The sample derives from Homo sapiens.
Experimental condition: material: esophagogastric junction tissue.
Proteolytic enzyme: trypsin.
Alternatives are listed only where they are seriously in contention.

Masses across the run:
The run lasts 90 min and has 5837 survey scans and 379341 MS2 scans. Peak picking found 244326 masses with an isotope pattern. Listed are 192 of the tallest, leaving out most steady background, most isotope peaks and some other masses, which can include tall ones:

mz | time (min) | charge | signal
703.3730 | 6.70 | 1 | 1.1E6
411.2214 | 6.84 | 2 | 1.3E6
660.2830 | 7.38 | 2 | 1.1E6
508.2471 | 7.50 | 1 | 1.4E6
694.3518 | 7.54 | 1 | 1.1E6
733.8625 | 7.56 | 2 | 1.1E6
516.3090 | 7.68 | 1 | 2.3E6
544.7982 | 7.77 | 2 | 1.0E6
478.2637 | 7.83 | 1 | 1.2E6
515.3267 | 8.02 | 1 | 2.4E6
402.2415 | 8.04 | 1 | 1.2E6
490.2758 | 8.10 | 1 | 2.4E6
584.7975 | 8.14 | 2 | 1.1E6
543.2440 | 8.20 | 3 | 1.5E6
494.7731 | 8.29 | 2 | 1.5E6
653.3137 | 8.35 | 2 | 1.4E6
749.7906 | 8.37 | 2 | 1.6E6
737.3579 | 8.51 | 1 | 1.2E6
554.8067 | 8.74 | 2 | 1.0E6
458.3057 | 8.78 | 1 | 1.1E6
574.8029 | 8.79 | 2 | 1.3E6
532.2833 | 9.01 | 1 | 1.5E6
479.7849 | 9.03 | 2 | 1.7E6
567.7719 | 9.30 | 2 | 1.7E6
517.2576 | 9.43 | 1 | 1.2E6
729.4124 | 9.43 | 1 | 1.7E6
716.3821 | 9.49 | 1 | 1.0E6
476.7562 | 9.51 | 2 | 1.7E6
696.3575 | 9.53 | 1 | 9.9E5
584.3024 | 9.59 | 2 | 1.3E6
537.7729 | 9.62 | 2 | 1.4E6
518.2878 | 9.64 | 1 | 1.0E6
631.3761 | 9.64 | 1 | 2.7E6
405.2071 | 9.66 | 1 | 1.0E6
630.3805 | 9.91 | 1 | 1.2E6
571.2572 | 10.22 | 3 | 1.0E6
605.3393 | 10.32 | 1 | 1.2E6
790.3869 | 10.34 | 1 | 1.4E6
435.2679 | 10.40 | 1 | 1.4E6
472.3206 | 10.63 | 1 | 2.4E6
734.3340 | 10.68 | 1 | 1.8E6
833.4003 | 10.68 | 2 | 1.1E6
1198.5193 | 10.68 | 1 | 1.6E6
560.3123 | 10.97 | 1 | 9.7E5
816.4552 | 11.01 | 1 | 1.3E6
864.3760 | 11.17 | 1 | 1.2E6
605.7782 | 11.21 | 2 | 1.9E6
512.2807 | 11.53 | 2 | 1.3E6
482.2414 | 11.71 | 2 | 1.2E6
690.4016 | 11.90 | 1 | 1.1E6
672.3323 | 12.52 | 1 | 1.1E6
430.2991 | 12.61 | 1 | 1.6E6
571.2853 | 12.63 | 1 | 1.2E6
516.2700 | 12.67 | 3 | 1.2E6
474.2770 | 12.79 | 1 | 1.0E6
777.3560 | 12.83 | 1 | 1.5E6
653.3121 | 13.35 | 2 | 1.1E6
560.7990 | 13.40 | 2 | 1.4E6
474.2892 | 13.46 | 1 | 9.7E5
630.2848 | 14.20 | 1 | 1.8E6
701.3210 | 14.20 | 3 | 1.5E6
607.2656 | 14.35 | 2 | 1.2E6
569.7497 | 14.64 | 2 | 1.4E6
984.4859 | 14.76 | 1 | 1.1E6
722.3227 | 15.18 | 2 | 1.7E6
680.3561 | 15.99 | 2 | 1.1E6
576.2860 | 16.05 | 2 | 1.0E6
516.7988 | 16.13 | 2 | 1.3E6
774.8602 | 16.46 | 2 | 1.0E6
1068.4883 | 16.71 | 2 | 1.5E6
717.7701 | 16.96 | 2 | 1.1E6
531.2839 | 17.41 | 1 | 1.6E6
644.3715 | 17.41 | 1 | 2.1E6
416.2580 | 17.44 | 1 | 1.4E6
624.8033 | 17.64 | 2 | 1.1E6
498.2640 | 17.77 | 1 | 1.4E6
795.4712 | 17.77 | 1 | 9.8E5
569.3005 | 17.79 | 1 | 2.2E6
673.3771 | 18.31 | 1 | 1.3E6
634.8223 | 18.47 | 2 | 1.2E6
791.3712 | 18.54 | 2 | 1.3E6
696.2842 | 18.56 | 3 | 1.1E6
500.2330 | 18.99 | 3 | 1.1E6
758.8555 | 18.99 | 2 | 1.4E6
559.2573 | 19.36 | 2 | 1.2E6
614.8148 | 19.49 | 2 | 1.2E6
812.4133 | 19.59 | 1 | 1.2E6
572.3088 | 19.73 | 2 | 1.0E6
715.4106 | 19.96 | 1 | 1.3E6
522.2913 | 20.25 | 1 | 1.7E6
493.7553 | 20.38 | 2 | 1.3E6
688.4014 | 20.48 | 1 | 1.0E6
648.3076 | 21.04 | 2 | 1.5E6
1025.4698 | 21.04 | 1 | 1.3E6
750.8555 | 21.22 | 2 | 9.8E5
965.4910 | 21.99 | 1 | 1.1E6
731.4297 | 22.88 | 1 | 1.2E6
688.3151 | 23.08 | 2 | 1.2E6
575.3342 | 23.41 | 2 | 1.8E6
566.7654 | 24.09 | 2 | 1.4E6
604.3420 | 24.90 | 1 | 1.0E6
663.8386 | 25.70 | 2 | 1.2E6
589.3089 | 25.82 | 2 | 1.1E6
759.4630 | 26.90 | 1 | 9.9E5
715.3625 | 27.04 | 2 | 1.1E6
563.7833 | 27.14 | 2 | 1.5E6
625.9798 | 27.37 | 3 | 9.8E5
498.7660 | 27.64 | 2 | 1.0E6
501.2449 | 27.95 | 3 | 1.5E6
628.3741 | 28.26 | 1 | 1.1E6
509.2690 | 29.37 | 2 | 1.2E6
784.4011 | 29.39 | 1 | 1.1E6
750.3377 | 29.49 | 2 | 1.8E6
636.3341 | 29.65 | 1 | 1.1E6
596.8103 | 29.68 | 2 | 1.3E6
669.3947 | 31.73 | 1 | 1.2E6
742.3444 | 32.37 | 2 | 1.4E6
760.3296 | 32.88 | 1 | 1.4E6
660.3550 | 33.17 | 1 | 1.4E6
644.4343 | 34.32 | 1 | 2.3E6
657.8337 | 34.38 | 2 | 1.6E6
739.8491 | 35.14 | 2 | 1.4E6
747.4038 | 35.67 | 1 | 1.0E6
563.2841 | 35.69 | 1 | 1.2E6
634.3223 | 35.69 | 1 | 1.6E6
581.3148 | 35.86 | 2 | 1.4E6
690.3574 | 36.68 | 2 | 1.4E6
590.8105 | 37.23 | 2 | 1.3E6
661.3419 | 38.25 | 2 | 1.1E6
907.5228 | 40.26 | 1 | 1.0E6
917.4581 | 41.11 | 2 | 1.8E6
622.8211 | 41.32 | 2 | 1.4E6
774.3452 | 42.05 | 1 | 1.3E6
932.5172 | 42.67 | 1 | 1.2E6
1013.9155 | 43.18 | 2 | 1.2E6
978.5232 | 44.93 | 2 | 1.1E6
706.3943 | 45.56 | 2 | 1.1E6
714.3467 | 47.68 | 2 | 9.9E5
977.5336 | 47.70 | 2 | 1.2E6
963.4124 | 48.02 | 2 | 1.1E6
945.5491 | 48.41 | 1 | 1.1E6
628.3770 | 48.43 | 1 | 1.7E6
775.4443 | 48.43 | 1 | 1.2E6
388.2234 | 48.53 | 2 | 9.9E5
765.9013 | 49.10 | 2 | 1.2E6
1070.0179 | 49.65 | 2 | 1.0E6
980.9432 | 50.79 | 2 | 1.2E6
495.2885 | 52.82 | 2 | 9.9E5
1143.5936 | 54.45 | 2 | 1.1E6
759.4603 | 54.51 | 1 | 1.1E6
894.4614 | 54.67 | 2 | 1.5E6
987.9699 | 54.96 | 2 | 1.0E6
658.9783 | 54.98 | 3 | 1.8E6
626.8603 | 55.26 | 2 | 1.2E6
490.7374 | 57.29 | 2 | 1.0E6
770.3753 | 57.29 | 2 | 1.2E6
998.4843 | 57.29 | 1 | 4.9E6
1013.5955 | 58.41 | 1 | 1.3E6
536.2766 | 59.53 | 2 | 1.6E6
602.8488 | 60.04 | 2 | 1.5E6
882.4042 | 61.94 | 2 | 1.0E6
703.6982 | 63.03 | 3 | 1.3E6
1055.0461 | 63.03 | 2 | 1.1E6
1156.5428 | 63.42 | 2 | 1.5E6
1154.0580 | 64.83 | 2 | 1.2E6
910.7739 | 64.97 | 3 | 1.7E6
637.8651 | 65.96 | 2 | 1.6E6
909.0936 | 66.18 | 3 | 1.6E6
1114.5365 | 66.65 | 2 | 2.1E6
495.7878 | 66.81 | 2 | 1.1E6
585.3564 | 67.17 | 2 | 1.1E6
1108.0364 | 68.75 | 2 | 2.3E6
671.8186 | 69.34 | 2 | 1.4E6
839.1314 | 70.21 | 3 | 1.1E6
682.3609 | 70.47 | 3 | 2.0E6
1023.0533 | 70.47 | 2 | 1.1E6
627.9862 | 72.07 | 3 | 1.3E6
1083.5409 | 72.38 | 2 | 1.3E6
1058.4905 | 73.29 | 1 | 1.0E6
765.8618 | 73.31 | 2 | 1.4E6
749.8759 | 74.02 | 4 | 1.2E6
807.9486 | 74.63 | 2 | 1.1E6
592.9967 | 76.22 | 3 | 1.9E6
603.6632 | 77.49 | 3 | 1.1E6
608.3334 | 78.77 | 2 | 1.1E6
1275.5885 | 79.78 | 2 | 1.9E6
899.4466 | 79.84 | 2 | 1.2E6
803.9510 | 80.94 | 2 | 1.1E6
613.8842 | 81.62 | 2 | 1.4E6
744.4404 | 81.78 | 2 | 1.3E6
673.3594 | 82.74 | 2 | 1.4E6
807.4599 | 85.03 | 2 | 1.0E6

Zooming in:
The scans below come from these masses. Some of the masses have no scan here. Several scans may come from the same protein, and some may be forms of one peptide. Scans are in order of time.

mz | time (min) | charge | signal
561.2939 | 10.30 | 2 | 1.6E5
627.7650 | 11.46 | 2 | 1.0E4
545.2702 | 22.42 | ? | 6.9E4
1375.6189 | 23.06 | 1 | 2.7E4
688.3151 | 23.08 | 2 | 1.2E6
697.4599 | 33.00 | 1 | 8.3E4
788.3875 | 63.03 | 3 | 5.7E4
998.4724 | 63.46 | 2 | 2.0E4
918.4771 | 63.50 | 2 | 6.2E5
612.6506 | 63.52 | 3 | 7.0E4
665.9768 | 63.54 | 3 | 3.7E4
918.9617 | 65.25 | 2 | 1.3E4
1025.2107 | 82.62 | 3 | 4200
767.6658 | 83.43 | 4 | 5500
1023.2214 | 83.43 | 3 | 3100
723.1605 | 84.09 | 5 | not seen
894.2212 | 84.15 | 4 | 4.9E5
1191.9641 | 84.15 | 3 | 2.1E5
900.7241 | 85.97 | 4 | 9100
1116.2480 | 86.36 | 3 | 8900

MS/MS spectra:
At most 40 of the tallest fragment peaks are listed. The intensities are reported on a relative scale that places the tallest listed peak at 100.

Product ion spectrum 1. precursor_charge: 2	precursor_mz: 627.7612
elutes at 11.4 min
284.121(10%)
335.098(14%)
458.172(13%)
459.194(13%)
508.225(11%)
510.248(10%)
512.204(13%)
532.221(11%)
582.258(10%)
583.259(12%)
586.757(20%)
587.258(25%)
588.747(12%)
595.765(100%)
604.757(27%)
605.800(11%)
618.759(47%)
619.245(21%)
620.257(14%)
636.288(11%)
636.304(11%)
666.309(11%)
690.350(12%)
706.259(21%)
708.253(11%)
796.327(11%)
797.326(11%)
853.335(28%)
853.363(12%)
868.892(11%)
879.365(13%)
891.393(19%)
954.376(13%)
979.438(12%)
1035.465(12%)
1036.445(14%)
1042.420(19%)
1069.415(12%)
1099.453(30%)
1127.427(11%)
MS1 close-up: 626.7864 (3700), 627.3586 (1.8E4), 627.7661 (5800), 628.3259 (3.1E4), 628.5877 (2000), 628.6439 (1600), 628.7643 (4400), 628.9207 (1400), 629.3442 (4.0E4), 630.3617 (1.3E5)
Identified fragments: b3-17 284.121 | y4 459.194 | parent-64(2+) 595.765 | parent-18(2+) 618.759 | y5 619.245 | b6 636.304 | y6 706.259 | b7 796.327 | y7 853.335 | b8-64 879.365 | y8 954.376 | b9 1042.420 | y9 1069.415 | b10 1099.453
Plausible peptides: {"KGDTFSC[Carbamidomethyl]M[Oxidation]VGH": 0.99}

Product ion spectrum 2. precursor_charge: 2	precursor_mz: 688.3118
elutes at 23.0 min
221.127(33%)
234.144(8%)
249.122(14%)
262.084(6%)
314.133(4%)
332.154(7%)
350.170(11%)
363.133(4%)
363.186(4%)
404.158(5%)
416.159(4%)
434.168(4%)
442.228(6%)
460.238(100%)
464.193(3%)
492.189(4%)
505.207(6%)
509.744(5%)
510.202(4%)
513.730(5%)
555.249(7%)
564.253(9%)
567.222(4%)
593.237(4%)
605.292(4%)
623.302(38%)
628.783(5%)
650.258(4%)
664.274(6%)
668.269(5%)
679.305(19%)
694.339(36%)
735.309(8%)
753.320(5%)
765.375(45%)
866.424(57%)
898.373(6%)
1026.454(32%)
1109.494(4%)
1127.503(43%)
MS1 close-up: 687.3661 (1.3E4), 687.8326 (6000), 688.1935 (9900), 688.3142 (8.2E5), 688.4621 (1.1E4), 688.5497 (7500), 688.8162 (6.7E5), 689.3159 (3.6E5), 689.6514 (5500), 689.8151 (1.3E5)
Identified fragments: a2 221.127 | y2 234.144 | b2 249.122 | int TC[Carbamidomethyl] 262.084 | int PES 314.133 | b3 350.170 | int TC[Carbamidomethyl]T 363.133 | y3 363.186 | int C[Carbamidomethyl]TAA 404.158 | int TC[Carbamidomethyl]TA 434.168 | y4-18 442.228 | y4 460.238 | b4-18 492.189 | b4 510.202 | y9(2+) 513.730 | y10-18(2+) 555.249 | y10(2+) 564.253 | b5-18 593.237 | y5-18 605.292 | y5 623.302 | y11-18(2+) 628.783 | b6-18 664.274 | parent-18(2+) 679.305 | y6 694.339 | b7-18 735.309 | b7 753.320 | y7 765.375 | y8 866.424 | b8-18 898.373 | y9 1026.454 | y10-18 1109.494 | y10 1127.503
Plausible peptides: {"TFTC[Carbamidomethyl]TAAYPESK": 0.99}

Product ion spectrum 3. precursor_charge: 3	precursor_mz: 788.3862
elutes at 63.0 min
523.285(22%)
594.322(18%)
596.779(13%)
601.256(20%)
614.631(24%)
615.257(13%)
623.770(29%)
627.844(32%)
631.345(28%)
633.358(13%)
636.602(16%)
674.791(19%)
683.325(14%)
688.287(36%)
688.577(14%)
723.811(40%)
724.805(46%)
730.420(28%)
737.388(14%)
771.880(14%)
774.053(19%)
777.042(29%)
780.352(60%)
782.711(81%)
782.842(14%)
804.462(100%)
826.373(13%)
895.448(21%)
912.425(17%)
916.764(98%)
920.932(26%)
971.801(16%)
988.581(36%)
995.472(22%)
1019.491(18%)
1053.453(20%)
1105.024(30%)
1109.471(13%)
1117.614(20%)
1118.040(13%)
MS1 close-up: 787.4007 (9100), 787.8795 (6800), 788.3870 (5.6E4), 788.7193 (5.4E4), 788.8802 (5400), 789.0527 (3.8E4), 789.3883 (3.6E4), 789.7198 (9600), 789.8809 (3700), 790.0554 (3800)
Identified fragments: y4 523.285 | y5 594.322 | b11-17(2+) 615.257 | b11(2+) 623.770 | y11(2+) 627.844 | b12(2+) 688.287 | b13(2+) 723.811 | b14(2+) 780.352 | parent-17(3+) 782.711 | y7 804.462 | b17-17(2+) 912.425 | b17(2+) 920.932 | y9 988.581 | y20(2+) 1105.024 | b10 1109.471 | y10 1117.614
Plausible peptides: {"[Delta:H(2)C(2)]-KGDTFSC[Carbamidomethyl]MVGHEALPLAFTQK": 0.25, "other": 0.75}

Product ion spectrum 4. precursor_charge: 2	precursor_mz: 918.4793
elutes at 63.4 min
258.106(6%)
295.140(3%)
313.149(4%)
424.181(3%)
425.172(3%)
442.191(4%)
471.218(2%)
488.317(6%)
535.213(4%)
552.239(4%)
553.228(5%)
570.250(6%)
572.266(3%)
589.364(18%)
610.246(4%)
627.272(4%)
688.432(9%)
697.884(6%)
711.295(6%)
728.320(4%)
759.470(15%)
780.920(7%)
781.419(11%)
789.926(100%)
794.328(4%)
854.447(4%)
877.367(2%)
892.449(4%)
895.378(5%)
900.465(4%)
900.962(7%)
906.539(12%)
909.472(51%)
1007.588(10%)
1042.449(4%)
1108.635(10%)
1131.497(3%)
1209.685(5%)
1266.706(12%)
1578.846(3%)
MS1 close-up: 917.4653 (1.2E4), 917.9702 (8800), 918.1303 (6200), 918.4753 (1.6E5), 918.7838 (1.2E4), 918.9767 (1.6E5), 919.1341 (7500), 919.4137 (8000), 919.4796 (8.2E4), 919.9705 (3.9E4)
Identified fragments: b2 258.106 | int PSQ-18 295.140 | int PSQ 313.149 | b4-18 424.181 | b4 442.191 | int PSQGT 471.218 | y4 488.317 | b5-18 552.239 | b5-17 553.228 | b5 570.250 | int PSQGTT 572.266 | y5 589.364 | b6-17 610.246 | b6 627.272 | y6 688.432 | y13(2+) 697.884 | b7-17 711.295 | b7 728.320 | y7 759.470 | y15-18(2+) 780.920 | y15-17(2+) 781.419 | y15(2+) 789.926 | y16(2+) 854.447 | y8 906.539 | parent-18(2+) 909.472 | y9 1007.588 | y10 1108.635 | b11-17 1131.497 | y11 1209.685 | y12 1266.706 | y15 1578.846
Plausible peptides: {"QEPSQGTTTFAVTSILR": 0.99}

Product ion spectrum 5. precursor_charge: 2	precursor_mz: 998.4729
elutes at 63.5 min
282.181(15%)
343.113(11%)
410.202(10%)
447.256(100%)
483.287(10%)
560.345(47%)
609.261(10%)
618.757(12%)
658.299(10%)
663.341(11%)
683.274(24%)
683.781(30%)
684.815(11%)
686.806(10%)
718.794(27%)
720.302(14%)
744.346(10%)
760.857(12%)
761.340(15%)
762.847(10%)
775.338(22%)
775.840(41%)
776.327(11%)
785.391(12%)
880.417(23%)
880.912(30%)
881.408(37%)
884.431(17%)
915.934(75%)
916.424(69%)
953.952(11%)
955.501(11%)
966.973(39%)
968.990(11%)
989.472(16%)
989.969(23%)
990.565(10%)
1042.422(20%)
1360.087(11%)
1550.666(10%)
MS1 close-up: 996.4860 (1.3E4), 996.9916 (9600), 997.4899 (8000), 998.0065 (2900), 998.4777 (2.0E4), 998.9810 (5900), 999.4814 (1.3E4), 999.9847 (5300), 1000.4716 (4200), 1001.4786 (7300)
Identified fragments: int ALP 282.181 | y4 447.256 | y5 560.345 | b11(2+) 618.757 | b12(2+) 683.274 | b12(2+) isotope 683.781 | b13(2+) 718.794 | b14(2+) 775.338 | b14(2+) isotope 775.840 | b16(2+) 880.417 | b16(2+) isotope 880.912 | b16(2+) 2nd isotope 881.408 | b17(2+) 915.934 | parent-18(2+) 989.472 | parent-17(2+) 989.969 | b9 1042.422
Plausible peptides: {"KGDTFSC[Carbamidomethyl]M[Oxidation]VGHEALPLAF": 0.80, "other": 0.20}

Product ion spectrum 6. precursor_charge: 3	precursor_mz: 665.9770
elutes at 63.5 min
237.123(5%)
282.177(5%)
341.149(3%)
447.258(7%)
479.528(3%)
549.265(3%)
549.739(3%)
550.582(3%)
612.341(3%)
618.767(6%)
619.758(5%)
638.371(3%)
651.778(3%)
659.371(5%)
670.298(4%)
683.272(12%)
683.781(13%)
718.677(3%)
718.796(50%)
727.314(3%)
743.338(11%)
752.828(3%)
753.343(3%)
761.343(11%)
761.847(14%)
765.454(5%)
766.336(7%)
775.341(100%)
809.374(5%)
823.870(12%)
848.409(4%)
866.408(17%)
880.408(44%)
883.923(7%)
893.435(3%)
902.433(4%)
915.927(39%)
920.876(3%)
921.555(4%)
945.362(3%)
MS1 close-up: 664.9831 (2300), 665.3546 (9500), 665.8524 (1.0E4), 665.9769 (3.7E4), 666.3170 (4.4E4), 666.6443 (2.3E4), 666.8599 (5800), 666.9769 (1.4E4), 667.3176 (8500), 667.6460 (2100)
Identified fragments: y2 237.123 | y4 447.258 | b5 549.265 | b11(2+) 618.767 | b12(2+) 683.272 | b13(2+) 718.796 | b14-18(2+) 766.336 | b14(2+) 775.341 | b15(2+) 823.870 | y15(2+) 848.409 | b16(2+) 880.408 | b17(2+) 915.927
Plausible peptides: {"KGDTFSC[Carbamidomethyl]M[Oxidation]VGHEALPLAF": 0.98}

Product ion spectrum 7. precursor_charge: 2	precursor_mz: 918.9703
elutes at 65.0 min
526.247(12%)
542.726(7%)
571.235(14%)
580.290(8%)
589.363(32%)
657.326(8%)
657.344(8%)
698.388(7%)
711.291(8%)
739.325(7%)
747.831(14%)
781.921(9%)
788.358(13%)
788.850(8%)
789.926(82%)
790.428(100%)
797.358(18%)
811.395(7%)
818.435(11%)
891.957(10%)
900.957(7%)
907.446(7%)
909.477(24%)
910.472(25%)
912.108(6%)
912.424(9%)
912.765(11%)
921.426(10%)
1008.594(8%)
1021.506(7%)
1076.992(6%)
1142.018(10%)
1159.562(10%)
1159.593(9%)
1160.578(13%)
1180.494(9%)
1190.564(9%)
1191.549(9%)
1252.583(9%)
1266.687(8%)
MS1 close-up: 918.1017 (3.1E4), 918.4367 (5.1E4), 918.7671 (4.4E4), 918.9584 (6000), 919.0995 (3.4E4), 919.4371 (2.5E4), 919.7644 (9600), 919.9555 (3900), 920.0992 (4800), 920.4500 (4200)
Identified fragments: y5 589.363 | b7-17 711.291 | y15(2+) 789.926 | y15(2+) isotope 790.428 | parent-18(2+) 909.477 | y12 1266.687
Plausible peptides: {"QEPSQGTTTFAVTSILR with an M+1 precursor": 0.15, "Q[Deamidated]EPSQGTTTFAVTSILR": 0.10, "QEPSQ[Deamidated]GTTTFAVTSILR": 0.10, "other": 0.65}

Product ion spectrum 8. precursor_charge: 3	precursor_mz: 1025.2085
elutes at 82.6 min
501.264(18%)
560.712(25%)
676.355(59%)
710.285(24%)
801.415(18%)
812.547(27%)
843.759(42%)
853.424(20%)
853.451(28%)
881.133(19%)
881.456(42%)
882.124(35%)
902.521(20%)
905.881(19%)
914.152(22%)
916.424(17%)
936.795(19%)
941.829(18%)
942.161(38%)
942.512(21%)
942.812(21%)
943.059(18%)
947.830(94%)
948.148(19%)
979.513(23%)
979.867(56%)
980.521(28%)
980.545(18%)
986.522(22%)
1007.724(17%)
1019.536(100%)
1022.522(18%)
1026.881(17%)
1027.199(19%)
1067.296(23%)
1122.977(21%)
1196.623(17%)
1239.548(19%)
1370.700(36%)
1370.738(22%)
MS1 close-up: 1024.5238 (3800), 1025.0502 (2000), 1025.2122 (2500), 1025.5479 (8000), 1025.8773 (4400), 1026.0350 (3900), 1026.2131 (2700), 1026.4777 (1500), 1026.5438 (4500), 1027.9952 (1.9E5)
Identified fragments: b12(2+) 676.355 | y8 902.521 | parent-17(3+) 1019.536 | b25(2+) 1370.738
Plausible peptides: {"SGNTFRPEVHLLPPPSEELALNELVTLT": 0.60, "other": 0.40}

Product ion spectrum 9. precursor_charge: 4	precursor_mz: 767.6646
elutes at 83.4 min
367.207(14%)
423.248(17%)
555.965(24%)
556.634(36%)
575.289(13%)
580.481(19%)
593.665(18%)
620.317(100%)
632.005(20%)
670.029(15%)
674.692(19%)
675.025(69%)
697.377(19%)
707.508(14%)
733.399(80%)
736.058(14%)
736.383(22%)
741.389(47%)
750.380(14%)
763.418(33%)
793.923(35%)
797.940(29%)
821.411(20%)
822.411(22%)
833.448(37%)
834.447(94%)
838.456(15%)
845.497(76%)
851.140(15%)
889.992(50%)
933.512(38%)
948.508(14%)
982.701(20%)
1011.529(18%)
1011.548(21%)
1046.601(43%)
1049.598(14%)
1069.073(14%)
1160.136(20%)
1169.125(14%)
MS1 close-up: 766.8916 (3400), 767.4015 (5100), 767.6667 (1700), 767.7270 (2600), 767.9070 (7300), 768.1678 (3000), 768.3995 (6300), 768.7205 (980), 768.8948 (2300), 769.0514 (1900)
Identified fragments: y6(2+) 367.207 | b7(2+) 423.248 | b15(3+) 555.965 | b16(3+) 593.665 | y5 620.317 | b18(3+) 674.692 | y6 733.399 | b13(2+) 741.389 | parent-17(4+) 763.418 | b15(2+) 833.448 | y7 834.447 | b7 845.497 | b16(2+) 889.992 | y8 933.512 | b18(2+) 1011.529 | y9 1046.601
Plausible peptides: {"RPEVHLLPPPSEELALNELVTLTC[Carbamidomethyl]LAR": 0.90}

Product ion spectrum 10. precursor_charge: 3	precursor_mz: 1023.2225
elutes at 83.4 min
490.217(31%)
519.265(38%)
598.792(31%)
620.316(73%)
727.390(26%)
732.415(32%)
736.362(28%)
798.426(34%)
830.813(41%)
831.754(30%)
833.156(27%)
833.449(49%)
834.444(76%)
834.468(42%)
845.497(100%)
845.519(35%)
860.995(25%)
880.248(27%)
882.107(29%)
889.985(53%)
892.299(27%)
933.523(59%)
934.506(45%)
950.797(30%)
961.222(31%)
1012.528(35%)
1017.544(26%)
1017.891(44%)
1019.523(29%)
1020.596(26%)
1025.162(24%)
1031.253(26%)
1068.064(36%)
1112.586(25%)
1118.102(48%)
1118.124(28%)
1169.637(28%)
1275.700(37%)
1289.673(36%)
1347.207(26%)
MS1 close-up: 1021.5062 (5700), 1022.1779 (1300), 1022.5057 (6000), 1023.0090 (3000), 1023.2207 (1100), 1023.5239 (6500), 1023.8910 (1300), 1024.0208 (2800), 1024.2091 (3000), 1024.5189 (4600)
The same neutral mass as scan 9, at another charge and at about the same time. Recurring here: that scan's b7, b15(2+), b16(2+), y5, y7 and y8.
Identified fragments: y4 519.265 | y5 620.316 | b6 732.415 | b15(2+) 833.449 | y7 834.444 | b7 845.497 | b16(2+) 889.985 | y8 933.523 | parent-17(3+) 1017.544 | b19(2+) 1068.064 | y11 1289.673
Plausible peptides: {"RPEVHLLPPPSEELALNELVTLTC[Carbamidomethyl]LAR": 0.90}

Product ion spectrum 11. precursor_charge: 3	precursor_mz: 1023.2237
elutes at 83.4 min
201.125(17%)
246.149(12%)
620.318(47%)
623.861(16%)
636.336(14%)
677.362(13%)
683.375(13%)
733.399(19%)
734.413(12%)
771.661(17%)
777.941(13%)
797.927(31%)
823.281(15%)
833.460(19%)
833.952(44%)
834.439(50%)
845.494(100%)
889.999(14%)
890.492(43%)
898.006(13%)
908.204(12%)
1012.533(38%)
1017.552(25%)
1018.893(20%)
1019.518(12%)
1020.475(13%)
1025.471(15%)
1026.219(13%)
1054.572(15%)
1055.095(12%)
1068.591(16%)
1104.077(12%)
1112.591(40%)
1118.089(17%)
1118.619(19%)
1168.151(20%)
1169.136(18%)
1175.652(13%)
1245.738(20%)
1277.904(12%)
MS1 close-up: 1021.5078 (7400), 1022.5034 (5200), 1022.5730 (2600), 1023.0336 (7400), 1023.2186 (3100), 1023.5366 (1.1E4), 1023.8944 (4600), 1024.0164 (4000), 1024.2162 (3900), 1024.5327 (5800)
Same precursor as scan 10 and at about the same time. Shared peaks include scan 10's b7, b15(2+), b16(2+), y5 and y7.
Identified fragments: int VT 201.125 | y5 620.318 | y11-18(2+) 636.336 | y6 733.399 | b14(2+) 797.927 | b15(2+) 833.460 | y7 834.439 | b7 845.494 | b16(2+) 889.999 | parent-17(3+) 1017.552 | y19-18(2+) 1054.572 | b21(2+) 1168.151 | y10 1175.652
Plausible peptides: {"RPEVHLLPPPSEELALNELVTLTC[Carbamidomethyl]LAR": 0.90}

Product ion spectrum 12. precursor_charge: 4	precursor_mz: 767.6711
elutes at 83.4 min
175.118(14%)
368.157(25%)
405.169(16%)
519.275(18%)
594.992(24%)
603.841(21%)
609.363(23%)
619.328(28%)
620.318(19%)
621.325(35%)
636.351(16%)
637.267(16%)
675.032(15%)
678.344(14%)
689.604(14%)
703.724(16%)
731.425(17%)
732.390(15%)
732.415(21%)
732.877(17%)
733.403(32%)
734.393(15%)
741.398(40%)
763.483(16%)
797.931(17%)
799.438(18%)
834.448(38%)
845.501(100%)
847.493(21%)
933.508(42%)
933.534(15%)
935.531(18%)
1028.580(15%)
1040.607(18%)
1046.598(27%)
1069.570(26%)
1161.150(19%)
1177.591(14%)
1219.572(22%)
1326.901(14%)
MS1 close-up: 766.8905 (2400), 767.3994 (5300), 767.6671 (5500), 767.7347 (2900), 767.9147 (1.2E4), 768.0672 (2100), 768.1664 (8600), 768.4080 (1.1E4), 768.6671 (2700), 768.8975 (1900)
The same neutral mass as scan 11, in a different charge state and at about the same time. Recurring here: scan 11's b7, b14(2+), y5, y6 and y7.
Identified fragments: y1 175.118 | y4 519.275 | b11-17(2+) 603.841 | b5 619.328 | y5 620.318 | y11-18(2+) 636.351 | b13-18(2+) 732.390 | b6 732.415 | b13-17(2+) 732.877 | y6 733.403 | b13(2+) 741.398 | b14(2+) 797.931 | y7 834.448 | b7 845.501 | y8 933.508 | y9-18 1028.580 | y9 1046.598
Plausible peptides: {"RPEVHLLPPPSEELALNELVTLTC[Carbamidomethyl]LAR": 0.90}

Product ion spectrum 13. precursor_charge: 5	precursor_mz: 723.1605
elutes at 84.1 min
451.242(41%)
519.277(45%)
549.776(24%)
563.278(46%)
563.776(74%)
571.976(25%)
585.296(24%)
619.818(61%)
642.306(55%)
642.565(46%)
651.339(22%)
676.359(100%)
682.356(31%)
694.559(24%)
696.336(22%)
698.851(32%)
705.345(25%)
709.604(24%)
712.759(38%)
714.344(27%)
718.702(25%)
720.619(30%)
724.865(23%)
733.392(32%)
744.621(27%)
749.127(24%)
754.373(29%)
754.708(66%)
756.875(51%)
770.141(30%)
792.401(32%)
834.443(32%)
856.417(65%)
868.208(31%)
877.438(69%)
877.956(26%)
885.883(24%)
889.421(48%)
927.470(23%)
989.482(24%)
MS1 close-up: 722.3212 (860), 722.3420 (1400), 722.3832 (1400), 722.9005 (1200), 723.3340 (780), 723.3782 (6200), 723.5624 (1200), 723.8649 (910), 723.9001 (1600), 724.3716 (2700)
Identified fragments: b12(3+) 451.242 | y4 519.277 | b10(2+) 563.278 | b11(2+) 619.818 | b12(2+) 676.359 | y6 733.392 | y7 834.443 | y15(2+) 877.438 | b8 889.421
Plausible peptides: {"SGNTFRPEVHLLPPPSEELALNELVTLTC[Carbamidomethyl]LAR + a calcium ion in place of two protons (+37.947 Da) (site open)": 0.40, "other": 0.60}

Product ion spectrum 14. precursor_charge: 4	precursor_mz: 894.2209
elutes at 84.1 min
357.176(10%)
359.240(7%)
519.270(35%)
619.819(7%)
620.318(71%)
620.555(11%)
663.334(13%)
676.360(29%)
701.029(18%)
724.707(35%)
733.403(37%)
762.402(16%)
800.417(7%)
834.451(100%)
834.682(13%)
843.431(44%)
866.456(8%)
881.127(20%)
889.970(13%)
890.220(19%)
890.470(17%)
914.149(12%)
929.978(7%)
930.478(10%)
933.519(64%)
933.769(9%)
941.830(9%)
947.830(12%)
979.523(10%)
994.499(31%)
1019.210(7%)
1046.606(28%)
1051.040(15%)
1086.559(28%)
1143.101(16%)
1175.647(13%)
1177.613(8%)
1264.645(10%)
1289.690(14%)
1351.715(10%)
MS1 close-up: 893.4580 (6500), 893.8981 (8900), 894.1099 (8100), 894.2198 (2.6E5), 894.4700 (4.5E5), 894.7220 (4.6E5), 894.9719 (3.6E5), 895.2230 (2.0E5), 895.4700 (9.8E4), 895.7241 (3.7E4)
Relative to scan 12, this peptide measures about 506.20 Da heavier. Shared peaks include that scan's y4, y5, y6, y7, y8 and y9. Moved by the same mass, divided by the ion's charge: scan 12's b7 to 1351.715 (b12 here), b13(2+) to 994.499 (b18(2+) here), b14(2+) to 1051.040 (b19(2+) here).
Identified fragments: int LNE 357.176 | y3 359.240 | y4 519.270 | b11(2+) 619.819 | y5 620.318 | b12(2+) 676.360 | b19(3+) 701.029 | b20(3+) 724.707 | y6 733.403 | b21(3+) 762.402 | b22(3+) 800.417 | y7 834.451 | b23(3+) 843.431 | b24(3+) 881.127 | parent-17(4+) 889.970 | parent-17(4+) isotope 890.220 | parent-17(4+) 2nd isotope 890.470 | b25(3+) 914.149 | b17(2+) 929.978 | b17(2+) isotope 930.478 | y8 933.519 | b26(3+) 947.830 | b18(2+) 994.499 | b28(3+) 1019.210 | y9 1046.606 | b19(2+) 1051.040 | b20(2+) 1086.559 | b21(2+) 1143.101 | y10 1175.647 | b23(2+) 1264.645 | y11 1289.690 | b12 1351.715
Plausible peptides: {"SGNTFRPEVHLLPPPSEELALNELVTLTC[Carbamidomethyl]LAR": 0.99}

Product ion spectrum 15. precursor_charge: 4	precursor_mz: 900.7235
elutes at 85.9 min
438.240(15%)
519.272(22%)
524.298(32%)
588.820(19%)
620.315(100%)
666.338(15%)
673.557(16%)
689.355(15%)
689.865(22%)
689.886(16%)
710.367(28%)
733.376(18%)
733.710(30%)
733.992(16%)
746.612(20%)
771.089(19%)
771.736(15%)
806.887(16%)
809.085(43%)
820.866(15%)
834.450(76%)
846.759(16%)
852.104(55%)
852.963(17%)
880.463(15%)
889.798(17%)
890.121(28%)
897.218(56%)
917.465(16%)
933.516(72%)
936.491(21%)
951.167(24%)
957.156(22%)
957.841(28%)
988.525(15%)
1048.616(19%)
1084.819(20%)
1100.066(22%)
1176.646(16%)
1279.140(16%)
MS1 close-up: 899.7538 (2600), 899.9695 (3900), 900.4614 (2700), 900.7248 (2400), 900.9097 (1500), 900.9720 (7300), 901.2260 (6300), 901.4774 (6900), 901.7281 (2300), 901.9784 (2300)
Identified fragments: no ion series assigned
Plausible peptides: no reliable match

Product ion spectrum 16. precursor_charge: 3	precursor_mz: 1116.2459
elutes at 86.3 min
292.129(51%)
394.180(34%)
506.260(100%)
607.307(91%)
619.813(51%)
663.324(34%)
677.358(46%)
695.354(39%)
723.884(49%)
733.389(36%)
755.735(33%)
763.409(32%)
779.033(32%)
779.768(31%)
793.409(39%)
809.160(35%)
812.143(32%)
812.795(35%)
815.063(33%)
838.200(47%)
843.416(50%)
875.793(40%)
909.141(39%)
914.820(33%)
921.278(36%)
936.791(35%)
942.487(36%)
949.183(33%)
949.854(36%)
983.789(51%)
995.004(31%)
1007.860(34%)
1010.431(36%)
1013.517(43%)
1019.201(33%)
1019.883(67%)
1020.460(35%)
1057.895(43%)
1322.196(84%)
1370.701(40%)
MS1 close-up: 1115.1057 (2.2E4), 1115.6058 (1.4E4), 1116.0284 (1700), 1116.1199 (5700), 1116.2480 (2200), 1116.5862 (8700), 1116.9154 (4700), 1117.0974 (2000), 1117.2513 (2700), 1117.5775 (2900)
Compared with scan 14, the neutral mass is about 227.14 Da lighter. Shared peaks include scan 14's b11(2+). Moved by the same mass: that scan's y4 to 292.129 (y2 here), y6 to 506.260 (y4 here), y7 to 607.307 (y5 here).
Identified fragments: y2 292.129 | y4 506.260 | y5 607.307 | b11(2+) 619.813 | b6 663.324 | b25(2+) 1370.701
Plausible peptides: {"SGNTFRPEVHLLPPPSEELALNELVTLTC[Carbamidomethyl]L": 0.60, "other": 0.40}

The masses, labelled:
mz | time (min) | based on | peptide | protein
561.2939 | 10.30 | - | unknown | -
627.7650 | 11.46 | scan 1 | KGDTFSC[Carbamidomethyl]M[Oxidation]VGH | IGHA1
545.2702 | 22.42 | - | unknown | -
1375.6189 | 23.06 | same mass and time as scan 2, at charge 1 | TFTC[Carbamidomethyl]TAAYPESK | IGHA1
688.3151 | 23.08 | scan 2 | TFTC[Carbamidomethyl]TAAYPESK | IGHA1
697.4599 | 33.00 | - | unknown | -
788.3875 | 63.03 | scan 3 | [Delta:H(2)C(2)]-KGDTFSC[Carbamidomethyl]MVGHEALPLAFTQK (only a guess) | IGHA1, if the peptide is right
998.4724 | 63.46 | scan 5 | KGDTFSC[Carbamidomethyl]M[Oxidation]VGHEALPLAF (uncertain) | IGHA1, if the peptide is right
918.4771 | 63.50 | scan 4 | QEPSQGTTTFAVTSILR | IGHA1
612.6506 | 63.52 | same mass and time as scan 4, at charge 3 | QEPSQGTTTFAVTSILR | IGHA1
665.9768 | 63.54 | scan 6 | KGDTFSC[Carbamidomethyl]M[Oxidation]VGHEALPLAF | IGHA1
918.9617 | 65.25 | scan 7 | QEPSQGTTTFAVTSILR with an M+1 precursor (only a guess) | IGHA1, if the peptide is right
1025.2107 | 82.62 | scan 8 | SGNTFRPEVHLLPPPSEELALNELVTLT (uncertain) | IGHA1 (or a close relative), if the peptide is right
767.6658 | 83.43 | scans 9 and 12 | RPEVHLLPPPSEELALNELVTLTC[Carbamidomethyl]LAR | IGHA1 (or a close relative)
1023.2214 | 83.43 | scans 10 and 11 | RPEVHLLPPPSEELALNELVTLTC[Carbamidomethyl]LAR | IGHA1 (or a close relative)
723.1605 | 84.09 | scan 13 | SGNTFRPEVHLLPPPSEELALNELVTLTC[Carbamidomethyl]LAR and a calcium ion in place of two protons (+37.947 Da), position not fixed by the fragments (only a guess) | IGHA1 (or a close relative), if the peptide is right
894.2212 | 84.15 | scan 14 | SGNTFRPEVHLLPPPSEELALNELVTLTC[Carbamidomethyl]LAR | IGHA1 (or a close relative)
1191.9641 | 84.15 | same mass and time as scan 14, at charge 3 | SGNTFRPEVHLLPPPSEELALNELVTLTC[Carbamidomethyl]LAR | IGHA1 (or a close relative)
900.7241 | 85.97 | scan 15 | unknown | -
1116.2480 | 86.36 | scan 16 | SGNTFRPEVHLLPPPSEELALNELVTLTC[Carbamidomethyl]L (uncertain) | IGHA1 (or a close relative), if the peptide is right

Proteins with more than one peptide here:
- Scans 1, 2, 4, 6, 9, 10, 11, 12 and 14: 6 peptides of Immunoglobulin heavy constant alpha 1 (IGHA1, P01876). These scans cover residues 201-212, 222-253, 283-299 and 307-324 of its 398 residues. 2 of the peptides could also come from a close relative. Scans 3, 5, 7, 8, 13 and 16 may belong here too.